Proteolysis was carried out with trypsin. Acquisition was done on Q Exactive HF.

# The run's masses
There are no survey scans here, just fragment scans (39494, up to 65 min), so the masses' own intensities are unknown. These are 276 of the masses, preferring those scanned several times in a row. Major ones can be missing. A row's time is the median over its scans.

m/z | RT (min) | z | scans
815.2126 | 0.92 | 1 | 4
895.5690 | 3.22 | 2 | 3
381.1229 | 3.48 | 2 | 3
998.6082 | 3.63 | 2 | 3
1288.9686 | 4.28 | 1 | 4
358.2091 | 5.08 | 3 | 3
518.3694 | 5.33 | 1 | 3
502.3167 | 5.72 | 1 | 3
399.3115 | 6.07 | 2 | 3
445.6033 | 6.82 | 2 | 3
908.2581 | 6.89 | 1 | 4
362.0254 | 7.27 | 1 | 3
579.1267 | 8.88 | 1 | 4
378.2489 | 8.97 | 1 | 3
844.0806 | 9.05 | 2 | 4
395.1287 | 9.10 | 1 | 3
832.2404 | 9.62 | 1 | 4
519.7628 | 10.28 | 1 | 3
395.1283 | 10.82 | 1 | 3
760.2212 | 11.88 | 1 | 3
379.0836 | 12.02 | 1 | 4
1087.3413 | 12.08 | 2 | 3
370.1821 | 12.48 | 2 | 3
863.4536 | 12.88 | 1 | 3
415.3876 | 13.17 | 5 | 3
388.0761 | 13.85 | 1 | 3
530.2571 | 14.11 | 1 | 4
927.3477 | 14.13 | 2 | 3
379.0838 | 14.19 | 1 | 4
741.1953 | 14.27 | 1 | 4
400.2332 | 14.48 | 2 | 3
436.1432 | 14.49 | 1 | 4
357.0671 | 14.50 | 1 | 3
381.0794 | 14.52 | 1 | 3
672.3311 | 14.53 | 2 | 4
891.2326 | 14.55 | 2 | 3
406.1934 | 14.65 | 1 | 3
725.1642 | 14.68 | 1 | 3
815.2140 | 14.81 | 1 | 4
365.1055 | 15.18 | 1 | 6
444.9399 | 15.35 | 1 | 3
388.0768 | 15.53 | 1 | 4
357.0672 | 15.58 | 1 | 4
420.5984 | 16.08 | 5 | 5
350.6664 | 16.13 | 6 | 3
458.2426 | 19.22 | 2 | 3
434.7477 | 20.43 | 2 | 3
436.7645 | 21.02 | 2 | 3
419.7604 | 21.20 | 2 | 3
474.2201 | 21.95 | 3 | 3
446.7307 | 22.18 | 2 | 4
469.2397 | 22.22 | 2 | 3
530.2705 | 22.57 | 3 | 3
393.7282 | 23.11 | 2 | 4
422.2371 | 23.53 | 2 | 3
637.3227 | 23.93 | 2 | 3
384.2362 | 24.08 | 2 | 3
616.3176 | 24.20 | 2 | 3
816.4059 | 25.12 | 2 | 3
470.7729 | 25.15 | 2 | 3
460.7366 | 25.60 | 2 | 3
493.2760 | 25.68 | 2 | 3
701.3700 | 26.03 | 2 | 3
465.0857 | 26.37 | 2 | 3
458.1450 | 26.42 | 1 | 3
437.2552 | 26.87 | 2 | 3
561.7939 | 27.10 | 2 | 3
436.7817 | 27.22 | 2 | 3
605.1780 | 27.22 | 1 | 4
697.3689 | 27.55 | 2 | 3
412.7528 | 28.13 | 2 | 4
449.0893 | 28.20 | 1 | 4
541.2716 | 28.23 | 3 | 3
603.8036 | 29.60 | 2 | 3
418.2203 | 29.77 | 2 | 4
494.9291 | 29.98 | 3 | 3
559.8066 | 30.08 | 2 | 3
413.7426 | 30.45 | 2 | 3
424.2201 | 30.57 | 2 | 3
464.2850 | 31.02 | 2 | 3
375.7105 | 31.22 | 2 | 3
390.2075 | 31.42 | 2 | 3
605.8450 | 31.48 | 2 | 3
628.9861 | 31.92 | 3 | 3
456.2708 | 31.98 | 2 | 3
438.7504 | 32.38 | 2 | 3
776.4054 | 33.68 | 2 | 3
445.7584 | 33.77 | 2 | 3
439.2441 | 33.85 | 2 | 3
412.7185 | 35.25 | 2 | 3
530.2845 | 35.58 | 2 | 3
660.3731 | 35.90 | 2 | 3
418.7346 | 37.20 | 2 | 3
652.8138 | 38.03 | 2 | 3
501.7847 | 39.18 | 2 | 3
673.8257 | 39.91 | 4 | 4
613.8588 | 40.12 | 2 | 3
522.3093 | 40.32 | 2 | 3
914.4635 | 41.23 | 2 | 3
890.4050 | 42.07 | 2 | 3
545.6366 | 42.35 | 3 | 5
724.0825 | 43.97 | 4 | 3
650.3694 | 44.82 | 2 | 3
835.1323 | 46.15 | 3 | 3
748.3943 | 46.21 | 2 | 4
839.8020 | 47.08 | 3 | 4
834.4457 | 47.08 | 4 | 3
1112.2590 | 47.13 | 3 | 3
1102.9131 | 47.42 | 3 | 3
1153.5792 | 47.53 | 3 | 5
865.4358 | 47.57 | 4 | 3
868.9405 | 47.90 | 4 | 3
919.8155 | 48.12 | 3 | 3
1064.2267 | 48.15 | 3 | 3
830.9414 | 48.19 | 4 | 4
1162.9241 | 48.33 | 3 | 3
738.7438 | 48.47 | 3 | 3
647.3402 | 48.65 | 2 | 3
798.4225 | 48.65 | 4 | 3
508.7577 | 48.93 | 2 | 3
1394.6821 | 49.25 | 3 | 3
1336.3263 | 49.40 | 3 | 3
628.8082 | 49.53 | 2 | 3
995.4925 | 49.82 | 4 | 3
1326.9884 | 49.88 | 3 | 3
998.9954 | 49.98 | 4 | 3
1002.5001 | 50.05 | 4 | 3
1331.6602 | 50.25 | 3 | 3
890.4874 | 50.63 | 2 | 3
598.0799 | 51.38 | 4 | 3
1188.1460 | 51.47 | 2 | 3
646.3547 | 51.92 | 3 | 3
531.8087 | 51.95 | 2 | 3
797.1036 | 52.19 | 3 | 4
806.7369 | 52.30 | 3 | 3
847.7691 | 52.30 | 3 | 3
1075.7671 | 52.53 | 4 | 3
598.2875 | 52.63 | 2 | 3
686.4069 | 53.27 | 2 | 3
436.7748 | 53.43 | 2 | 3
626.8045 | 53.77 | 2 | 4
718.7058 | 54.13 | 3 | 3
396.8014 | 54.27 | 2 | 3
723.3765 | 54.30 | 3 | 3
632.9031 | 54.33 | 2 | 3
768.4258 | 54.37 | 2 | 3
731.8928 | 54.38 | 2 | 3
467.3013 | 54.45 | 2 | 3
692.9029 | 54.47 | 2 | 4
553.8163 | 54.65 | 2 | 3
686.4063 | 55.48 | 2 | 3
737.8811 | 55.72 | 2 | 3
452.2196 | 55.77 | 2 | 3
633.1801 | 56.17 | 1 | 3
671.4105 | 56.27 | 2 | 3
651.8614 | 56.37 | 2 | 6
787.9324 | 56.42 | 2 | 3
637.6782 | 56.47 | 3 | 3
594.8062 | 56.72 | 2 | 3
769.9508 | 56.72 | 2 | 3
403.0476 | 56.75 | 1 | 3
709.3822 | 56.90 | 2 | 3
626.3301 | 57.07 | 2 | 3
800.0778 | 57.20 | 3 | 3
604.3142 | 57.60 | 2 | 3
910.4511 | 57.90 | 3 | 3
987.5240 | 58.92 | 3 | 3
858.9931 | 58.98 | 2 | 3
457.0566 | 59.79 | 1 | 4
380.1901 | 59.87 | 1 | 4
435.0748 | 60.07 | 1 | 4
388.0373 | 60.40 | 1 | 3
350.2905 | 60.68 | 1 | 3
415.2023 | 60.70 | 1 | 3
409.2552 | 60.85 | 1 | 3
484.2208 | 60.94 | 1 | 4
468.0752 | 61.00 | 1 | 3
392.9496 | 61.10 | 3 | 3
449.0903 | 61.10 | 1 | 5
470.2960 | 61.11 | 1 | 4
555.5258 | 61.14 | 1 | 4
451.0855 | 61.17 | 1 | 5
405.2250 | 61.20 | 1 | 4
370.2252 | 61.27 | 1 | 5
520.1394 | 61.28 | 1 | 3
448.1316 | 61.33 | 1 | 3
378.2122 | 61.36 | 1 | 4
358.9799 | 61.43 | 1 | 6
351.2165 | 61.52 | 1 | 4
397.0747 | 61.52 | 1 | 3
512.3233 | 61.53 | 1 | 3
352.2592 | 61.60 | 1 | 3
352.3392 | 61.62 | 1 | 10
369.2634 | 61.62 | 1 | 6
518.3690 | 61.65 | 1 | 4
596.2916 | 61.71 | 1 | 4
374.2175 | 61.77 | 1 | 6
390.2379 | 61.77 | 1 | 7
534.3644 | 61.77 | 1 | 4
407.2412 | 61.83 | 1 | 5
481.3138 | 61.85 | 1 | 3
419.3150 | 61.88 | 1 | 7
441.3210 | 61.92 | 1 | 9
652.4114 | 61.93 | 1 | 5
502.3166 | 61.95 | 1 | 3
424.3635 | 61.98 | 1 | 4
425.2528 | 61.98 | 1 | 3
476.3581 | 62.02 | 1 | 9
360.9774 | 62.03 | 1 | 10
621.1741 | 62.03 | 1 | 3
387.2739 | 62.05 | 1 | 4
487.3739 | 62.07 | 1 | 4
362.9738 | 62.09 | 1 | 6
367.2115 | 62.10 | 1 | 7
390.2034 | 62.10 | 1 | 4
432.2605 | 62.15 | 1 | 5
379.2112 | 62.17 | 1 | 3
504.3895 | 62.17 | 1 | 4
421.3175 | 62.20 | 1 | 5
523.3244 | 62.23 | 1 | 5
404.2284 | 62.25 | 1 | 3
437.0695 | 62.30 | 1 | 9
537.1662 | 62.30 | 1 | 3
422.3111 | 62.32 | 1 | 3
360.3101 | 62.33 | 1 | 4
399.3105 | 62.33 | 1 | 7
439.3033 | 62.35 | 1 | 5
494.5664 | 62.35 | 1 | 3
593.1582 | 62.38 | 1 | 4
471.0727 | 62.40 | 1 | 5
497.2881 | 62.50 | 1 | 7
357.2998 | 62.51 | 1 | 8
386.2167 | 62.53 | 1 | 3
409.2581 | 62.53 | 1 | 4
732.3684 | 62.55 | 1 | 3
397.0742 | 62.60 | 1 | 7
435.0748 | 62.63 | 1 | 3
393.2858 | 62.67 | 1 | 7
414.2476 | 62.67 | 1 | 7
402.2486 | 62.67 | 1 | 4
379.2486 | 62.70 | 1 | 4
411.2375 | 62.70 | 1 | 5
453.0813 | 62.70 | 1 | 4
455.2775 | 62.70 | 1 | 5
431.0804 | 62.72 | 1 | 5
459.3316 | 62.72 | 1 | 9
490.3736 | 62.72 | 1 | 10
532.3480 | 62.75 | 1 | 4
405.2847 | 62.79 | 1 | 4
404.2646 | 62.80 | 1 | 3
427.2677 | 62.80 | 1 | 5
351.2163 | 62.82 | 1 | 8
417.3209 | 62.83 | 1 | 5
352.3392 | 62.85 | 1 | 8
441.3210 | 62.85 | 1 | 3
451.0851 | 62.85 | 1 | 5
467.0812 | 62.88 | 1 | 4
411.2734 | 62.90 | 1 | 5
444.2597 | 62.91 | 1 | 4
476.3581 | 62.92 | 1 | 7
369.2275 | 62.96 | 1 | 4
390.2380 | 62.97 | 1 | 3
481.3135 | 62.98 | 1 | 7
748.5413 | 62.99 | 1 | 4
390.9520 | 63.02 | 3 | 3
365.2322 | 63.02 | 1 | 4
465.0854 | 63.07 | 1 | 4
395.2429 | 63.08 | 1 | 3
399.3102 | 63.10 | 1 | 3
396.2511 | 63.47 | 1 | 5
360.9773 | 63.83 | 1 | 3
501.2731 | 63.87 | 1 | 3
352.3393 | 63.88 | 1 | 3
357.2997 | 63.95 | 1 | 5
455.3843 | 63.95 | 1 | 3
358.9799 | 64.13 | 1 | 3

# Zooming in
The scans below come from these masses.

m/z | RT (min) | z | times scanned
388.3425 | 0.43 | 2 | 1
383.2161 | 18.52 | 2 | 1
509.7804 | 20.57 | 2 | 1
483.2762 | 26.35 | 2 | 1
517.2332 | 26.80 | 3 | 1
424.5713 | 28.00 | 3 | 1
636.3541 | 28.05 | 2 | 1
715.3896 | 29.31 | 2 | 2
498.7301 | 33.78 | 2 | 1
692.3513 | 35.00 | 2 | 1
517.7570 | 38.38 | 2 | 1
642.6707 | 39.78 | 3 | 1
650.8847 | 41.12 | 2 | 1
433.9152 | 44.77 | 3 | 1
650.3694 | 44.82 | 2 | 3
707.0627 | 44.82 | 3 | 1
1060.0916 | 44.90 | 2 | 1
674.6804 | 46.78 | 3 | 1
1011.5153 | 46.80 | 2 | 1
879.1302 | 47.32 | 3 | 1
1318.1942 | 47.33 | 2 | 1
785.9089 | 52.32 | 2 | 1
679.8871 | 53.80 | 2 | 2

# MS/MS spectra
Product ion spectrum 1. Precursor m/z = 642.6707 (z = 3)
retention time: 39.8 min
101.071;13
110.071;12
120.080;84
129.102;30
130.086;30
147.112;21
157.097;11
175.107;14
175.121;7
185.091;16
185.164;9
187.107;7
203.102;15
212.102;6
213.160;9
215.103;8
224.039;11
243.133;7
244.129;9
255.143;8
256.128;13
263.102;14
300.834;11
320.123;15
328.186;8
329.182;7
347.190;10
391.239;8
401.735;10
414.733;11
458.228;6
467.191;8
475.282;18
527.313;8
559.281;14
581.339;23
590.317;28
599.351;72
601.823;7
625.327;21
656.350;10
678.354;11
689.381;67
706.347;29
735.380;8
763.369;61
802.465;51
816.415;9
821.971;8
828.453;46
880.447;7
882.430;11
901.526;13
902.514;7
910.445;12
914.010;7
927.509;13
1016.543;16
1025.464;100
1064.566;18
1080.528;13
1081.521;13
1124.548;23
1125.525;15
Candidates:
#1 TRAETFGFDVIVDKAEK (0.99)
Peak labels: imm. F = 120.080, y1-H2O = 129.102, y1-NH3 = 130.086, y1 = 147.112, VI-CO internal = 185.164, DV-CO internal = 187.107, VI internal = 213.160, DV internal = 215.103, DK internal = 244.129, FD internal = 263.102, GFD internal = 320.123, DVI internal = 328.186, y3-H2O = 329.182, y3 = 347.190, y7²⁺ = 401.735, b4 = 458.228, FGFD internal = 467.191, y4 = 475.282, b5 = 559.281, y5 = 590.317, y11-H2O²⁺ = 601.823, a6 = 678.354, y6 = 689.381, b6 = 706.347, a7 = 735.380, b7 = 763.369, y7 = 802.465, y8 = 901.526, b8 = 910.445, y9 = 1016.543, b9 = 1025.464, b10 = 1124.548

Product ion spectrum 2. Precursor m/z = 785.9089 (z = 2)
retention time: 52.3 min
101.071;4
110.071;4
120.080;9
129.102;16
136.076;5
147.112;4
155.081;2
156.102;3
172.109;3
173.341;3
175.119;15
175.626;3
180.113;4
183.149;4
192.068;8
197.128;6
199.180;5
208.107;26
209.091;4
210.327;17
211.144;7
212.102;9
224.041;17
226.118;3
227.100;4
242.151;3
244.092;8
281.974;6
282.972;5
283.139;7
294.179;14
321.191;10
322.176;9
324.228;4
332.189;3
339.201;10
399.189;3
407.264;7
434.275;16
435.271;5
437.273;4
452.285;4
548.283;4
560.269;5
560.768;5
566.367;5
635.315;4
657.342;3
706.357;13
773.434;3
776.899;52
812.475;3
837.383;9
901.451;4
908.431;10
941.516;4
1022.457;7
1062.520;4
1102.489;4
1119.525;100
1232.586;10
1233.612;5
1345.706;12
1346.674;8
Candidates:
#1 QPLLPNAMASLMER (0.99)
Peak labels: a1 = 101.071, y1 = 175.119, PL-CO internal = 183.149, b2-H2O = 208.107, b2-NH3 = 209.091, PL internal = 211.144, PN internal = 212.102, b2 = 226.118, PNA internal = 283.139, b3-H2O = 321.191, b3-NH3 = 322.176, PLL internal = 324.228, b3 = 339.201, b4-H2O = 434.275, b4 = 452.285, y4 = 548.283, y10²⁺ = 560.269, y10²⁺ isotope = 560.768, y5 = 635.315, y6 = 706.357, p-H2O²⁺ = 776.899, y7 = 837.383, y8 = 908.431, y10-NH3 = 1102.489, y10 = 1119.525, y12 = 1345.706

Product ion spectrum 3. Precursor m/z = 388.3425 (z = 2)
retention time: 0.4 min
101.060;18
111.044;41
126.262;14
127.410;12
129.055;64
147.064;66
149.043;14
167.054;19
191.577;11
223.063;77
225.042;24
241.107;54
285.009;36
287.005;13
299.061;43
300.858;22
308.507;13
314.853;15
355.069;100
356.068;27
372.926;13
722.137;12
Candidates: unknown

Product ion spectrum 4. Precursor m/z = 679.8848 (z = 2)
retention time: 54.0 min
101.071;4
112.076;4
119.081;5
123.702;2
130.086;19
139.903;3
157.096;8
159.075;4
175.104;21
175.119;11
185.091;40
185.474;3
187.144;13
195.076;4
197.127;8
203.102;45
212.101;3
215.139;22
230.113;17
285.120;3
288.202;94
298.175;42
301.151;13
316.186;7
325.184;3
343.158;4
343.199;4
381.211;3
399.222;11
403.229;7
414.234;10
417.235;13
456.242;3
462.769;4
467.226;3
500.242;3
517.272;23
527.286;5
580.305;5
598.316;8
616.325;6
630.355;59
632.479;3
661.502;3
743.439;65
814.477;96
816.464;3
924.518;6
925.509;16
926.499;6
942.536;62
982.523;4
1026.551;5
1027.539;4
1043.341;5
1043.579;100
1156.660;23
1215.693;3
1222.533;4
Candidates:
#1 TTITQAIINDLR (0.99)
Peak labels: imm. Q = 101.071, y1 = 175.119, b2-H2O = 185.091, TI-CO internal = 187.144, TI-H2O internal = 197.127, b2 = 203.102, TQ-H2O internal = 212.101, TI internal = 215.139, TQ internal = 230.113, y2 = 288.202, b3-H2O = 298.175, TQA internal = 301.151, b3 = 316.186, ITQ-H2O internal = 325.184, IND internal = 343.158, ITQ internal = 343.199, b4-H2O = 399.222, y3 = 403.229, ITQA internal = 414.234, b4 = 417.235, IIND internal = 456.242, y8-H2O²⁺ = 462.769, y4-NH3 = 500.242, y4 = 517.272, b5-H2O = 527.286, b6-H2O = 598.316, b6 = 616.325, y5 = 630.355, y6 = 743.439, y7 = 814.477, y8-H2O = 924.518, y8-NH3 = 925.509, y8 = 942.536, y9-NH3 = 1026.551, y9 = 1043.579, y10 = 1156.660

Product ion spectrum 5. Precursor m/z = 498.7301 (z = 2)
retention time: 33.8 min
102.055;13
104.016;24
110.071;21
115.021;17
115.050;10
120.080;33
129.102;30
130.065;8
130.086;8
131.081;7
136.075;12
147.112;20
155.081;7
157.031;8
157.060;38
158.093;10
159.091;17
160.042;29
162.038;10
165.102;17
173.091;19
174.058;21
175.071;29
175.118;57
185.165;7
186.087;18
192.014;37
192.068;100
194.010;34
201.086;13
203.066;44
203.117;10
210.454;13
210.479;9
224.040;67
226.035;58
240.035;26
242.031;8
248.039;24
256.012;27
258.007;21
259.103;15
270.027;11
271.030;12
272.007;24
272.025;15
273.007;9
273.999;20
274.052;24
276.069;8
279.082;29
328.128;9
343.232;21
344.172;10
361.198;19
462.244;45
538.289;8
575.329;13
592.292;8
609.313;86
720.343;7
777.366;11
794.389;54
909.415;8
Candidates:
#1 SDGQFTWR (0.99)
Peak labels: imm. F = 120.080, y1-NH3 = 158.093, imm. W = 159.091, a2 = 175.071, y1 = 175.118, b2 = 203.066, y2-NH3 = 344.172, y2 = 361.198, y3 = 462.244, y4-NH3 = 592.292, y4 = 609.313, y5-NH3 = 720.343, y6-NH3 = 777.366, y6 = 794.389, y7 = 909.415

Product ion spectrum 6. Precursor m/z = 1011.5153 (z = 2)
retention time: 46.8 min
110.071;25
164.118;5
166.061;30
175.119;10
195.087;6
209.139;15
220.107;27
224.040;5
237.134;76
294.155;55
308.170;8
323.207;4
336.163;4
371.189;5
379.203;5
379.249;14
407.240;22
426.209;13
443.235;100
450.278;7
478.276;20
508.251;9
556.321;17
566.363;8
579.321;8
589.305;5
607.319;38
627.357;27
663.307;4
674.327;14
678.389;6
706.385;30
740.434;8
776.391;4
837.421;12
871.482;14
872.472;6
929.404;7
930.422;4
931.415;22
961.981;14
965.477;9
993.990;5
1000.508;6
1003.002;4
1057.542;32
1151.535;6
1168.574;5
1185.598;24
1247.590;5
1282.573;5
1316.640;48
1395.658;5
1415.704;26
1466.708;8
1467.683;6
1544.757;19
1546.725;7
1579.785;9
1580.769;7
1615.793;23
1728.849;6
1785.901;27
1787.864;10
Candidates:
#1 VHGLAEVMQGEMIALPGNR (0.99)
Peak labels: imm. H = 110.071, y1 = 175.119, HG internal = 195.087, a2 = 209.139, b2 = 237.134, b3 = 294.155, HGL internal = 308.170, GLAE internal = 371.189, b4 = 407.240, y4-NH3 = 426.209, y4 = 443.235, a5 = 450.278, b5 = 478.276, y5 = 556.321, a6 = 579.321, b6-H2O = 589.305, b6 = 607.319, y6 = 627.357, a7 = 678.389, b7 = 706.385, y7 = 740.434, b8 = 837.421, y8 = 871.482, y18²⁺ = 961.981, b9 = 965.477, y9 = 1000.508, p-NH3²⁺ = 1003.002, y10 = 1057.542, b11 = 1151.535, y11-NH3 = 1168.574, y11 = 1185.598, b12 = 1282.573, y12 = 1316.640, b13 = 1395.658, y13 = 1415.704, b14 = 1466.708, y14 = 1544.757, b15 = 1579.785, y15 = 1615.793, y16 = 1728.849, y17 = 1785.901

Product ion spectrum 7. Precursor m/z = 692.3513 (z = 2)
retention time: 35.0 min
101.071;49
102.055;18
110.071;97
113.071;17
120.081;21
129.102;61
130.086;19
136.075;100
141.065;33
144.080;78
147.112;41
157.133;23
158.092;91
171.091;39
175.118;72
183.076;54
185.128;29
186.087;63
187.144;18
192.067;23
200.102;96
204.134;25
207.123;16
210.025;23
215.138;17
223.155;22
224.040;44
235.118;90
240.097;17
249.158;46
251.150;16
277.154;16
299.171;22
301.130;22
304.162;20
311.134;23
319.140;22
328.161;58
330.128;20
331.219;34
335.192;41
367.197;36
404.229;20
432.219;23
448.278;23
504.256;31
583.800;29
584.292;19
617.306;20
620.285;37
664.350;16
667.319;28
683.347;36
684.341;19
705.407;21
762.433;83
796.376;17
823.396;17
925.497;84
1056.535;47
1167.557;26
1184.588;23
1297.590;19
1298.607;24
Candidates:
#1 AQQMYGGSLLSTK (0.95)
Peak labels: imm. Q = 101.071, y1-H2O = 129.102, y1-NH3 = 130.086, imm. Y = 136.075, y1 = 147.112, b2-NH3 = 183.076, b2 = 200.102, b3-NH3 = 311.134, b3 = 328.161, y3 = 335.192, y4 = 448.278, y11-H2O²⁺ = 583.800, y11-NH3²⁺ = 584.292, p-H2O²⁺ = 683.347, y7 = 705.407, y8 = 762.433, y9 = 925.497, y10 = 1056.535, y11-NH3 = 1167.557, y11 = 1184.588

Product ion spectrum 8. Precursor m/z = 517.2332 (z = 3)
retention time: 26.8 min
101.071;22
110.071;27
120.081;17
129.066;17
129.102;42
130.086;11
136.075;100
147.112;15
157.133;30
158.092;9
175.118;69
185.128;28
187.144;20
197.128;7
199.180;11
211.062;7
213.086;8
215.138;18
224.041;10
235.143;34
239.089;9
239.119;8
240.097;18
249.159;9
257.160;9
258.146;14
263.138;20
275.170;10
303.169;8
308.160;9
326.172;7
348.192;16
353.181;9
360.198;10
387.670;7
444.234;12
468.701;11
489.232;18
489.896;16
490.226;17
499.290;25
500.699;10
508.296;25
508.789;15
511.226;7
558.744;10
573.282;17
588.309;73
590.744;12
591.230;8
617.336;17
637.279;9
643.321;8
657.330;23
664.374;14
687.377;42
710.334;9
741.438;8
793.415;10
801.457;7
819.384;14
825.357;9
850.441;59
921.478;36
Candidates:
#1 QQLYQDHEWM[Oxidation]R (0.90)
Peak labels: a1 = 101.071, imm. H = 110.071, imm. Y = 136.075, y1-NH3 = 158.092, y1 = 175.118, b2-H2O = 239.119, b2-NH3 = 240.097, b3-NH3 = 353.181, y5²⁺ = 387.670, y3-CH4SO = 444.234, y3-H2O = 490.226, y7-NH3²⁺ = 500.699, p-H2O³⁺ = 511.226, y8-CH4SO²⁺ = 558.744, y4-CH4SO = 573.282, y8²⁺ = 590.744, y4 = 637.279, b5-H2O = 643.321, y5-CH4SO = 710.334

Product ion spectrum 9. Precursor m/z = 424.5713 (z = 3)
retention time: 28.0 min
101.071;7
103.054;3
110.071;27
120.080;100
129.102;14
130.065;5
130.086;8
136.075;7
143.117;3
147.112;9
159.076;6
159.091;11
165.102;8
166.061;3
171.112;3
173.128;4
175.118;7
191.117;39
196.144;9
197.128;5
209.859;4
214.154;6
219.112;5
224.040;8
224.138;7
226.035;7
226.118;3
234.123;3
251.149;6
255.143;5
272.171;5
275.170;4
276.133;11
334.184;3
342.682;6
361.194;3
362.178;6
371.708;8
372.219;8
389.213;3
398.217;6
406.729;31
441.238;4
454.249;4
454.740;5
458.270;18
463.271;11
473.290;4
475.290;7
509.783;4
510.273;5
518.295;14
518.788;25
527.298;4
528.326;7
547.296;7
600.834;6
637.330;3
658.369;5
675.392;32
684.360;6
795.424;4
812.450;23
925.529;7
Candidates:
#1 AFQLHFRPQK (0.99)
Peak labels: imm. Q = 101.071, imm. H = 110.071, imm. F = 120.080, y1-H2O = 129.102, y1-NH3 = 130.086, y1 = 147.112, a2 = 191.117, b2 = 219.112, PQ internal = 226.118, LH internal = 251.149, y2 = 275.170, FQ internal = 276.133, y3 = 372.219, y6-NH3²⁺ = 398.217, y6²⁺ = 406.729, HFR internal = 441.238, y7²⁺ = 463.271, y8-NH3²⁺ = 518.788, y8²⁺ = 527.298, y4 = 528.326, y9²⁺ = 600.834, y5-NH3 = 658.369, y5 = 675.392, y6-NH3 = 795.424, y6 = 812.450, y7 = 925.529

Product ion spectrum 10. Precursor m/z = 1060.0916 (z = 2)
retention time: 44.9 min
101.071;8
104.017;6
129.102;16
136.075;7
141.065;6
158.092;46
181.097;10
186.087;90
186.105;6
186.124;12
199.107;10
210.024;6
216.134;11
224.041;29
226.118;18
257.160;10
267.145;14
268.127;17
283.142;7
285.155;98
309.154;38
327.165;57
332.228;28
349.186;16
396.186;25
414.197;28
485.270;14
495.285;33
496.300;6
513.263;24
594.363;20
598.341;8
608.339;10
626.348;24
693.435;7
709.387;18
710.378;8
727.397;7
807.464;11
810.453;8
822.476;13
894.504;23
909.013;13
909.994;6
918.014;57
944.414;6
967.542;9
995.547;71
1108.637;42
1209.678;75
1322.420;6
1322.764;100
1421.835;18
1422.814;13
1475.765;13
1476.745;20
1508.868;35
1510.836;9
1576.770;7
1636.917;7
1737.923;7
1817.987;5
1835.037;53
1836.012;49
Candidates:
#1 NAVPTQSVLTITSNVVYGKK (0.99)
Peak labels: imm. Q = 101.071, y1-H2O = 129.102, imm. Y = 136.075, a2 = 158.092, PT-H2O internal = 181.097, b2 = 186.087, GK internal = 186.124, PT internal = 199.107, a3 = 257.160, b3-H2O = 267.145, b3-NH3 = 268.127, b3 = 285.155, PTQ-H2O internal = 309.154, PTQ internal = 327.165, y3 = 332.228, YGK internal = 349.186, PTQS internal = 414.197, y4 = 495.285, PTQSV internal = 513.263, y5 = 594.363, PTQSVL internal = 626.348, y6 = 693.435, y7 = 807.464, y15-NH3²⁺ = 810.453, y8 = 894.504, y17-H2O²⁺ = 909.013, y17²⁺ = 918.014, y18²⁺ = 967.542, y9 = 995.547, y10 = 1108.637, y11 = 1209.678, y12 = 1322.764, y13 = 1421.835, y14 = 1508.868, y15 = 1636.917, y17-NH3 = 1817.987, y17 = 1835.037

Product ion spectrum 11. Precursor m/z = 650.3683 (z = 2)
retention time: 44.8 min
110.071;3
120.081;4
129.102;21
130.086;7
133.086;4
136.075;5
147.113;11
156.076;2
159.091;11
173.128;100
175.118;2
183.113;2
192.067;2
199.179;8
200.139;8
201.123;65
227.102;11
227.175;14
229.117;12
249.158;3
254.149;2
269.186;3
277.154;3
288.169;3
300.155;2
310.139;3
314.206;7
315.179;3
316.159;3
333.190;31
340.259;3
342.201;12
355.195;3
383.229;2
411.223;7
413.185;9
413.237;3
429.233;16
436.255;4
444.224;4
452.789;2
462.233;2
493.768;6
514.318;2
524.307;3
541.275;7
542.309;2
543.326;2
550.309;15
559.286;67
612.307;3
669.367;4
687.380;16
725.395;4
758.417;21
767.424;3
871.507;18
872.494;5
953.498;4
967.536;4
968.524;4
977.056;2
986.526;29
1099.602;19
Candidates:
#1 SLLDLAKPEWK (0.99)
Peak labels: y1-H2O = 129.102, y1-NH3 = 130.086, y1 = 147.113, imm. W = 159.091, a2 = 173.128, b2-H2O = 183.113, LL-CO internal = 199.179, AK internal = 200.139, b2 = 201.123, PE internal = 227.102, LL internal = 227.175, LD internal = 229.117, DLA internal = 300.155, b3 = 314.206, y2-H2O = 315.179, y2 = 333.190, LLD internal = 342.201, KPE internal = 355.195, b4-H2O = 411.223, LDLA internal = 413.237, b4 = 429.233, y7²⁺ = 436.255, y3-H2O = 444.224, y3 = 462.233, y8²⁺ = 493.768, b5-H2O = 524.307, y4-H2O = 541.275, y9²⁺ = 550.309, y4 = 559.286, y5-H2O = 669.367, y5 = 687.380, y6 = 758.417, y7 = 871.507, b9 = 967.536, y8-H2O = 968.524, y8 = 986.526, y9 = 1099.602

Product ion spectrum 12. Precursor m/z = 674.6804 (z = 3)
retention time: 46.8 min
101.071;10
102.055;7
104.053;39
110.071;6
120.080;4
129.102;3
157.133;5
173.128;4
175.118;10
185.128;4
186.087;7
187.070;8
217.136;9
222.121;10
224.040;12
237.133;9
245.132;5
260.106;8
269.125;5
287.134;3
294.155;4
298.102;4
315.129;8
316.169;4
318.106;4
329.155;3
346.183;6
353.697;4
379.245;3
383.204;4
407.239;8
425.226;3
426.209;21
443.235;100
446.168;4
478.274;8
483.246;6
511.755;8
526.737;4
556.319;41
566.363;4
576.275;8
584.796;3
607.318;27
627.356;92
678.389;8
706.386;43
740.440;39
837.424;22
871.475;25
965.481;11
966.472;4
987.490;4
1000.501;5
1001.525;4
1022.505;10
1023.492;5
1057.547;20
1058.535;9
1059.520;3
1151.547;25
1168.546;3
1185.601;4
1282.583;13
Same neutral mass as scan 6, at another charge and at about the same time. Shared peaks include scan 6's y1, y4, y5, y6, y7, y8, y10 and y11.
Candidates:
#1 VHGLAEVMQGEMIALPGNR (0.99)
Peak labels: imm. Q = 101.071, imm. E = 102.055, imm. M = 104.053, imm. H = 110.071, LA-CO internal = 157.133, y1 = 175.118, LA internal = 185.128, QG internal = 186.087, GE internal = 187.070, MI-CO internal = 217.136, y4²⁺ = 222.121, b2 = 237.133, MI internal = 245.132, MQ internal = 260.106, PGN internal = 269.125, b3 = 294.155, QGE internal = 315.129, MIA internal = 316.169, y3-NH3 = 329.155, y3 = 346.183, b7²⁺ = 353.697, a4 = 379.245, b4 = 407.239, y4-H2O = 425.226, y4-NH3 = 426.209, y4 = 443.235, MQGE internal = 446.168, b5 = 478.274, b9²⁺ = 483.246, b10²⁺ = 511.755, y5 = 556.319, b11²⁺ = 576.275, y11-NH3²⁺ = 584.796, b6 = 607.318, y6 = 627.356, a7 = 678.389, b7 = 706.386, y7 = 740.440, b8 = 837.424, y8 = 871.475, b9 = 965.481, b10 = 1022.505, y10 = 1057.547, b11 = 1151.547, y11 = 1185.601, b12 = 1282.583

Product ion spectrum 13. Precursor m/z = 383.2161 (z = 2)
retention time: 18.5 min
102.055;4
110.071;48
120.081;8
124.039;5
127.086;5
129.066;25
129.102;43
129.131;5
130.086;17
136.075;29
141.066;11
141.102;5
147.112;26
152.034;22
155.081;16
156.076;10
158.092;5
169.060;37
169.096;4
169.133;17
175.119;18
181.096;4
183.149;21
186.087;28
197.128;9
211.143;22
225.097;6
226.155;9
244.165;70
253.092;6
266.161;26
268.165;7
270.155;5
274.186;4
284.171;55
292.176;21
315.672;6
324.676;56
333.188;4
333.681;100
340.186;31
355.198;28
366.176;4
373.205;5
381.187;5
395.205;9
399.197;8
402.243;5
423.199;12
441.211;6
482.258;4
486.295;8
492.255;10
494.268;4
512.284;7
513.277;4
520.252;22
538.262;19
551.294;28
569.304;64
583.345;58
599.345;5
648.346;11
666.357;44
Candidates:
#1 VPGLDHK (0.99)
Peak labels: imm. H = 110.071, PG-CO internal = 127.086, y1-H2O = 129.102, y1-NH3 = 130.086, y1 = 147.112, PG internal = 155.081, a2 = 169.133, b2 = 197.128, DH-CO internal = 225.097, a3 = 226.155, DH internal = 253.092, y2-H2O = 266.161, PGL internal = 268.165, y2 = 284.171, y6-H2O²⁺ = 324.676, y6²⁺ = 333.681, LDH internal = 366.176, y3-H2O = 381.187, y3 = 399.197, GLDH internal = 423.199, b5 = 482.258, y4-H2O = 494.268, y4 = 512.284, PGLDH internal = 520.252, y5-H2O = 551.294, y5 = 569.304, y6-H2O = 648.346, y6 = 666.357

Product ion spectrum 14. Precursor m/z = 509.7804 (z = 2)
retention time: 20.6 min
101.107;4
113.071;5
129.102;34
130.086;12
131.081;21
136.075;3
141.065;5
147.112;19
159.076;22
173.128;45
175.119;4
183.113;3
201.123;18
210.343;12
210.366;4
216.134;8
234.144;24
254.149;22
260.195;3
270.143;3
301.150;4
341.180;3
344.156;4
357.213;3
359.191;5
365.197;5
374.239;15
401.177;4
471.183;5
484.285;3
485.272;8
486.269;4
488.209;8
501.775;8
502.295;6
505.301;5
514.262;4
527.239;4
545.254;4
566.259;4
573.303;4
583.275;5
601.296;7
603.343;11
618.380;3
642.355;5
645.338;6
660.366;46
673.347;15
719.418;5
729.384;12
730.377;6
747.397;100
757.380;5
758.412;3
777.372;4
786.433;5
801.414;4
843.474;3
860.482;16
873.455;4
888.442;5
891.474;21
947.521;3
Candidates:
#1 ASLSGTQNIK (0.99)
Peak labels: imm. K = 101.107, y1-H2O = 129.102, y1-NH3 = 130.086, a2 = 131.081, b2-H2O = 141.065, y1 = 147.112, b2 = 159.076, SL-CO internal = 173.128, SL-H2O internal = 183.113, SL internal = 201.123, b3-H2O = 254.149, y2 = 260.195, b4-H2O = 341.180, TQN internal = 344.156, y3-NH3 = 357.213, b4 = 359.191, y7-H2O²⁺ = 365.197, y3 = 374.239, GTQN internal = 401.177, y4-H2O = 484.285, y4-NH3 = 485.272, y4 = 502.295, y5 = 603.343, y6-H2O = 642.355, y6 = 660.366, y7-H2O = 729.384, y7-NH3 = 730.377, y7 = 747.397, y8 = 860.482, y9 = 947.521
Apparently also in the isolation window: KGDTLSAISK/2 at m/z 510.29, with y2 = 234.144, b3 = 301.150, y6 = 618.380, b7 = 673.347, b8 = 786.433, y9 = 891.474

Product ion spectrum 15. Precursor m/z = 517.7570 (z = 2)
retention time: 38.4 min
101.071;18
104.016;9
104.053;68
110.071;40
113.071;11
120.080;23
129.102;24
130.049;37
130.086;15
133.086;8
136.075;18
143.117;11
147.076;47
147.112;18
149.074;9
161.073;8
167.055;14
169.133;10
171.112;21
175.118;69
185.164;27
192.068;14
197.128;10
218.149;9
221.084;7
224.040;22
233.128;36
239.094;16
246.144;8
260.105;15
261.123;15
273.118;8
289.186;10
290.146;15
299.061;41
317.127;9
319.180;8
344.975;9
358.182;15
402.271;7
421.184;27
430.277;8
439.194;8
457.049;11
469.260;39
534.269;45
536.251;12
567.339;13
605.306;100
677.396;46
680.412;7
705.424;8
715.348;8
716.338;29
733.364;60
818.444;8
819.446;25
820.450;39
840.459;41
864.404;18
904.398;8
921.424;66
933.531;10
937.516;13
Candidates:
#1 LGMQALMDR (0.90)
Peak labels: imm. Q = 101.071, imm. M = 104.053, a2 = 143.117, b2 = 171.112, y1 = 175.118, y2-NH3 = 273.118, y2 = 290.146, GMQ internal = 317.127, y6-H2O²⁺ = 358.182, y3 = 421.184, y4 = 534.269, y5 = 605.306, y6-H2O = 715.348, y6-NH3 = 716.338, y6 = 733.364, y7 = 864.404, y8-NH3 = 904.398, y8 = 921.424

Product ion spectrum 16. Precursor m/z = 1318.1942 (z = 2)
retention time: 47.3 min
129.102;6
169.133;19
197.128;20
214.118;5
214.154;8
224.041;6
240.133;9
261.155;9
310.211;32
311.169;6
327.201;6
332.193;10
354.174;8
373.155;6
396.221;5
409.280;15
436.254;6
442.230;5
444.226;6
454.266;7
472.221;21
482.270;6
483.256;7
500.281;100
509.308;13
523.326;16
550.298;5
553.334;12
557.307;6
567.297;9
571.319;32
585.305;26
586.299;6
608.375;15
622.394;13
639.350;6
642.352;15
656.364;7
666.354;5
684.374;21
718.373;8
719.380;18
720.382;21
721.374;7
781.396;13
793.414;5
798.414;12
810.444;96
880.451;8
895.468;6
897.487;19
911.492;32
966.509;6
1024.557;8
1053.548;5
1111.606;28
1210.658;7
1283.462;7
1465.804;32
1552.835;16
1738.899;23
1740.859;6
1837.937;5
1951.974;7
Candidates:
#1 SGMPVLVNVGESPSAVSLTPAAAPAANK (0.99)
Peak labels: y1-H2O = 129.102, PV-CO internal = 169.133, PV internal = 197.128, VN internal = 214.118, PAA internal = 240.133, y2 = 261.155, PVL internal = 310.211, PAAA internal = 311.169, LVN internal = 327.201, y3 = 332.193, PAAN internal = 354.174, b4 = 373.155, PVLV internal = 409.280, PSAVS internal = 442.230, a5 = 444.226, b5 = 472.221, y5-NH3 = 483.256, y5 = 500.281, PVLVN internal = 523.326, a6 = 557.307, b6-H2O = 567.297, y6 = 571.319, b6 = 585.305, PVLVNV internal = 622.394, y7 = 642.352, b7-H2O = 666.354, b7 = 684.374, b8-NH3 = 781.396, y9-NH3 = 793.414, b8 = 798.414, y9 = 810.444, b9-NH3 = 880.451, b9 = 897.487, y10 = 911.492, y12 = 1111.606, y16 = 1465.804, y17 = 1552.835, y19 = 1738.899, y20 = 1837.937

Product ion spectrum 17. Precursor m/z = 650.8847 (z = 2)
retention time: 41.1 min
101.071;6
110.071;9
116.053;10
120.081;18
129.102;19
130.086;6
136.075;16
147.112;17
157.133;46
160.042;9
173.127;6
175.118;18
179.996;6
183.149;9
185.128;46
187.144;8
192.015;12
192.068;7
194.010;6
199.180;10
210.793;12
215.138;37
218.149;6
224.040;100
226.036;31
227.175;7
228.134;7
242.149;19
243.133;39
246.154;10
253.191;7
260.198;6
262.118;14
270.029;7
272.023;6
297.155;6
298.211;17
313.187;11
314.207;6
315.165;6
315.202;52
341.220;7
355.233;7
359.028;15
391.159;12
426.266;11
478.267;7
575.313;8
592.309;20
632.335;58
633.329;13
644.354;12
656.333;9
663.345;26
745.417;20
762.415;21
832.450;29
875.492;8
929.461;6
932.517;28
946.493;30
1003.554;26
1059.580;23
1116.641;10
Candidates:
#1 AIIAGLVAGGYPAK (0.99)
Peak labels: y1-H2O = 129.102, y1-NH3 = 130.086, imm. Y = 136.075, y1 = 147.112, a2 = 157.133, b2 = 185.128, y2 = 218.149, VAG internal = 228.134, IAG internal = 242.149, b3 = 298.211, y3 = 315.202, AGLV internal = 341.220, IIAG internal = 355.233, b5 = 426.266, y4 = 478.267, y6 = 592.309, y7 = 663.345, y8 = 762.415, y9 = 875.492, y10 = 932.517, y11 = 1003.554, y12 = 1116.641
Apparently also in the isolation window: LELNSIGSLEAR/2 at m/z 651.36, with y1 = 175.118, b2 = 243.133, y2 = 246.154, y5 = 575.313, y6 = 632.335, y7 = 745.417, y8 = 832.450, y9 = 946.493, y10 = 1059.580

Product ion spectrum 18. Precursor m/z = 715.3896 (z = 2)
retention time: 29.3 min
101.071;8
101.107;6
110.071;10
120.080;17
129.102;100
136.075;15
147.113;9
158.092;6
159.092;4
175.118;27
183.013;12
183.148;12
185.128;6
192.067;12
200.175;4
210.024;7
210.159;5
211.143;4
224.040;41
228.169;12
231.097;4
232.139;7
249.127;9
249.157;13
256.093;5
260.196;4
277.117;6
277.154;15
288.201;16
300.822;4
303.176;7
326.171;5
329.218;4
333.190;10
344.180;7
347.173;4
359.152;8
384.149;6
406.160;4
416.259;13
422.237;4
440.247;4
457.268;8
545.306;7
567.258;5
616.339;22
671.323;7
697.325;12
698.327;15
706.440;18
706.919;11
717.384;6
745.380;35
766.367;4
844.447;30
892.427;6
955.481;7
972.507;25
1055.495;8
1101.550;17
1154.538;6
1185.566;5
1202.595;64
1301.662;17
Candidates:
#1 KVTEQVEAELAGR (0.90)
Peak labels: imm. Q = 101.071, a1 = 101.107, y1-NH3 = 158.092, y1 = 175.118, LA internal = 185.128, a2 = 200.175, b2-H2O = 210.159, b2-NH3 = 211.143, b2 = 228.169, TE internal = 231.097, y2 = 232.139, y3 = 303.176, b3 = 329.218, TEQ internal = 359.152, y4 = 416.259, b4-H2O = 440.247, y5 = 545.306, y6 = 616.339, y7 = 745.380, y8 = 844.447, y9-NH3 = 955.481, y9 = 972.507, y10 = 1101.550, y11-NH3 = 1185.566, y11 = 1202.595, y12 = 1301.662

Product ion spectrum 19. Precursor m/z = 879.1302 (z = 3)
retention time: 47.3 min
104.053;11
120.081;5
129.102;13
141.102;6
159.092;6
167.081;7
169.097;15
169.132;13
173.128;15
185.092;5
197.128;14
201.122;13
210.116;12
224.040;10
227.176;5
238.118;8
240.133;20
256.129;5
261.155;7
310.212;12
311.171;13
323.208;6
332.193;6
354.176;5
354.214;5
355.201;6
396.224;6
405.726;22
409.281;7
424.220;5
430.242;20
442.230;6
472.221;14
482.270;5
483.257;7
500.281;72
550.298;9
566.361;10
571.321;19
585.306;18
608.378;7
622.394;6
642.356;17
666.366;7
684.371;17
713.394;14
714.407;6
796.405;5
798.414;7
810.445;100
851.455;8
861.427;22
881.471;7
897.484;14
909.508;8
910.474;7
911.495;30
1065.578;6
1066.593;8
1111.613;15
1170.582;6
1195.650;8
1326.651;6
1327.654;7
Same neutral mass as scan 16, in a different charge state and at about the same time. Recurring here: that scan's y2, y3, y5, y6, y7, y9, y10 and y12.
Candidates:
#1 SGMPVLVNVGESPSAVSLTPAAAPAANK (0.99)
Peak labels: imm. M = 104.053, y1-H2O = 129.102, PA-CO internal = 141.102, SP-H2O internal = 167.081, PA internal = 169.097, PV-CO internal = 169.132, SL-CO internal = 173.128, SP internal = 185.092, PV internal = 197.128, SL internal = 201.122, PSA-H2O internal = 238.118, PAA internal = 240.133, PSA internal = 256.129, y2 = 261.155, PVL internal = 310.212, PAAA internal = 311.171, y3 = 332.193, PAAN internal = 354.176, y9²⁺ = 405.726, PVLV internal = 409.281, PSAVS internal = 442.230, b5 = 472.221, y5-NH3 = 483.257, y5 = 500.281, y6 = 571.321, b6 = 585.306, PVLVNV internal = 622.394, y7 = 642.356, b7-H2O = 666.366, b7 = 684.371, y8 = 713.394, b8 = 798.414, y9 = 810.445, b9 = 897.484, y20-H2O²⁺ = 910.474, y10 = 911.495, y12 = 1111.613, b12 = 1170.582

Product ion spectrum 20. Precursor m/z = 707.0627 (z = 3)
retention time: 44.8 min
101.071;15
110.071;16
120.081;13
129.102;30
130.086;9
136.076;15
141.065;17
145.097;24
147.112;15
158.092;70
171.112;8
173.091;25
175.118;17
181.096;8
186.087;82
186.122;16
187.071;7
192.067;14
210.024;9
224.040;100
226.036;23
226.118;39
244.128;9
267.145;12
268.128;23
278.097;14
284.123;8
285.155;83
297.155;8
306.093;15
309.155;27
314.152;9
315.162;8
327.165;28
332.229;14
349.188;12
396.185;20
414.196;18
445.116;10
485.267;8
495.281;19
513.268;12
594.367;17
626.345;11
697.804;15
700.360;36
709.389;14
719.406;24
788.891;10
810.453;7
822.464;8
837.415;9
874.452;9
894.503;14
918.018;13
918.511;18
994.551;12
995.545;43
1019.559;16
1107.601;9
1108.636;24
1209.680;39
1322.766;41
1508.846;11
Same neutral mass as scan 10, at another charge and at about the same time. The peaks in common include that scan's y3, y5, y8, y9, y10, y11, y12 and y17²⁺.
Candidates:
#1 NAVPTQSVLTITSNVVYGKK (0.99)
Peak labels: imm. Q = 101.071, y1-H2O = 129.102, y1-NH3 = 130.086, imm. Y = 136.076, y1 = 147.112, a2 = 158.092, AV internal = 171.112, b2 = 186.087, GK internal = 186.122, b3-H2O = 267.145, b3-NH3 = 268.128, b3 = 285.155, PTQ-H2O internal = 309.155, PTQ internal = 327.165, y3 = 332.229, YGK internal = 349.188, PTQS internal = 414.196, PTQSV internal = 513.268, y5 = 594.367, y15-NH3²⁺ = 810.453, y8 = 894.503, y17²⁺ = 918.018, y17²⁺ isotope = 918.511, y19-NH3²⁺ = 994.551, y9 = 995.545, b11-NH3 = 1107.601, y10 = 1108.636, y11 = 1209.680, y12 = 1322.766

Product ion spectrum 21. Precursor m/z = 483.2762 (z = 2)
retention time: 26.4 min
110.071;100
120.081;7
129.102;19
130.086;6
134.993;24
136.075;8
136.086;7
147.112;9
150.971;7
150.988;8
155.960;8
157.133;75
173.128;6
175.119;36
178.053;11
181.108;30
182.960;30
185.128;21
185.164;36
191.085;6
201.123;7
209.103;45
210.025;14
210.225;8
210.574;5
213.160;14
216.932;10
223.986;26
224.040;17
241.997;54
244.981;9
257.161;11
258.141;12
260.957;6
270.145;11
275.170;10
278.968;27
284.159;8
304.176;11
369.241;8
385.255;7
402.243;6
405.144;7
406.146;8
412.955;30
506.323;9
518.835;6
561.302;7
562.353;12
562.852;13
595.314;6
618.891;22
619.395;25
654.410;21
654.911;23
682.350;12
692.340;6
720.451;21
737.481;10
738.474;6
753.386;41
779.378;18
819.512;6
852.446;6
Candidates:
#1 LVASAYSVR (0.99)
Peak labels: imm. Y = 136.075, y1 = 175.119, a2 = 185.164, b2 = 213.160, y2-NH3 = 257.161, y5 = 595.314, y6 = 682.350, y7 = 753.386, y8 = 852.446

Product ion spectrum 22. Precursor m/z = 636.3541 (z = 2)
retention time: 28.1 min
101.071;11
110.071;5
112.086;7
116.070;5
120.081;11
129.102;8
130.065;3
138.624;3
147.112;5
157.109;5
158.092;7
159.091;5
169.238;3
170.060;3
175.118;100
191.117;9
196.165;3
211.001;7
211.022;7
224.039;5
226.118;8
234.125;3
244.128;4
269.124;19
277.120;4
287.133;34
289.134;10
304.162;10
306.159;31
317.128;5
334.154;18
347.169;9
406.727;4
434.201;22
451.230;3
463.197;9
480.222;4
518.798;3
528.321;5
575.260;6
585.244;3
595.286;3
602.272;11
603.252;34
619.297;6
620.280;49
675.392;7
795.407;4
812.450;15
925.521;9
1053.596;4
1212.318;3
Same neutral mass as scan 9, in a different charge state and at about the same time. The peaks in common include that scan's y1, y4, y5, y6, y6²⁺ and y7.
Candidates:
#1 AFQLHFRPQK (0.99)
Peak labels: imm. Q = 101.071, imm. H = 110.071, imm. R-NH3 = 112.086, imm. F = 120.081, y1-H2O = 129.102, y1 = 147.112, a2 = 191.117, b3 = 347.169, y6²⁺ = 406.727, y4 = 528.321, y5 = 675.392, y6 = 812.450, y7 = 925.521, y8 = 1053.596

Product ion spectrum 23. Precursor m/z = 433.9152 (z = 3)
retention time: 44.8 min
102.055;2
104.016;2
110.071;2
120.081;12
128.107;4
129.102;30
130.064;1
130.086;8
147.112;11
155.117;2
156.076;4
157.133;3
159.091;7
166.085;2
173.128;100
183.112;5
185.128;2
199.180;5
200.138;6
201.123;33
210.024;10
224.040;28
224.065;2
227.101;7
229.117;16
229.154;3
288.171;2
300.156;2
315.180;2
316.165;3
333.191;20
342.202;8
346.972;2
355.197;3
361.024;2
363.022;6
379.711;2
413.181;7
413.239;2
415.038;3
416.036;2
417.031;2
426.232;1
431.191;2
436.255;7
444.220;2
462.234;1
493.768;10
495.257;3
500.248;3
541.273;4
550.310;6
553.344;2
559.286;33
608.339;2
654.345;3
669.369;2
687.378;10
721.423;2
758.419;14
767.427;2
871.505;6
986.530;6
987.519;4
Same neutral mass as scan 11, at another charge and at about the same time. The peaks in common include that scan's y4, y5, y6, y7, y7²⁺, y8, y8²⁺ and y9²⁺.
Candidates:
#1 SLLDLAKPEWK (0.99)
Peak labels: imm. E = 102.055, y1-H2O = 129.102, y1-NH3 = 130.086, y1 = 147.112, LA-CO internal = 157.133, imm. W = 159.091, a2 = 173.128, b2-H2O = 183.112, LA internal = 185.128, AK internal = 200.138, b2 = 201.123, PE internal = 227.101, LD internal = 229.117, DLA internal = 300.156, y2-H2O = 315.180, y2-NH3 = 316.165, y2 = 333.191, LLD internal = 342.202, KPE internal = 355.197, y6²⁺ = 379.711, PEW internal = 413.181, LDLA internal = 413.239, AKPE internal = 426.232, y7²⁺ = 436.255, y3-H2O = 444.220, y3 = 462.234, y8²⁺ = 493.768, y4-H2O = 541.273, y9²⁺ = 550.310, y4 = 559.286, y5-H2O = 669.369, y5 = 687.378, y6 = 758.419, y7 = 871.505, y8 = 986.530

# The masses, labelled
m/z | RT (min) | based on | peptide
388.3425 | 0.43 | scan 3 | unassigned
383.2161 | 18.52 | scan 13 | VPGLDHK
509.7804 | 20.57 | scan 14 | ASLSGTQNIK
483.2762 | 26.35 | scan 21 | LVASAYSVR
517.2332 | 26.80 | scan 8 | QQLYQDHEWM[Oxidation]R
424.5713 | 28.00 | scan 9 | AFQLHFRPQK
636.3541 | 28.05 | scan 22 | AFQLHFRPQK
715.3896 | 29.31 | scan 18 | KVTEQVEAELAGR
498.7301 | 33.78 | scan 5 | SDGQFTWR
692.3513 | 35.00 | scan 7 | AQQMYGGSLLSTK
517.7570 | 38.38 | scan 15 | LGMQALMDR
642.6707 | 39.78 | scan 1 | TRAETFGFDVIVDKAEK
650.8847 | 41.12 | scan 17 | AIIAGLVAGGYPAK
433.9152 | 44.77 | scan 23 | SLLDLAKPEWK
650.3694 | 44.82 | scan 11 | SLLDLAKPEWK
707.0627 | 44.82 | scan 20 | NAVPTQSVLTITSNVVYGKK
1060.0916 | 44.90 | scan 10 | NAVPTQSVLTITSNVVYGKK
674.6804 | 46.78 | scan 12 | VHGLAEVMQGEMIALPGNR
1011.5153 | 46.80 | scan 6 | VHGLAEVMQGEMIALPGNR
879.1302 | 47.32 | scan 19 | SGMPVLVNVGESPSAVSLTPAAAPAANK
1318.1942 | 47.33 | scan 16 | SGMPVLVNVGESPSAVSLTPAAAPAANK
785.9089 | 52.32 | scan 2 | QPLLPNAMASLMER
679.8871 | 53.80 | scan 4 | TTITQAIINDLR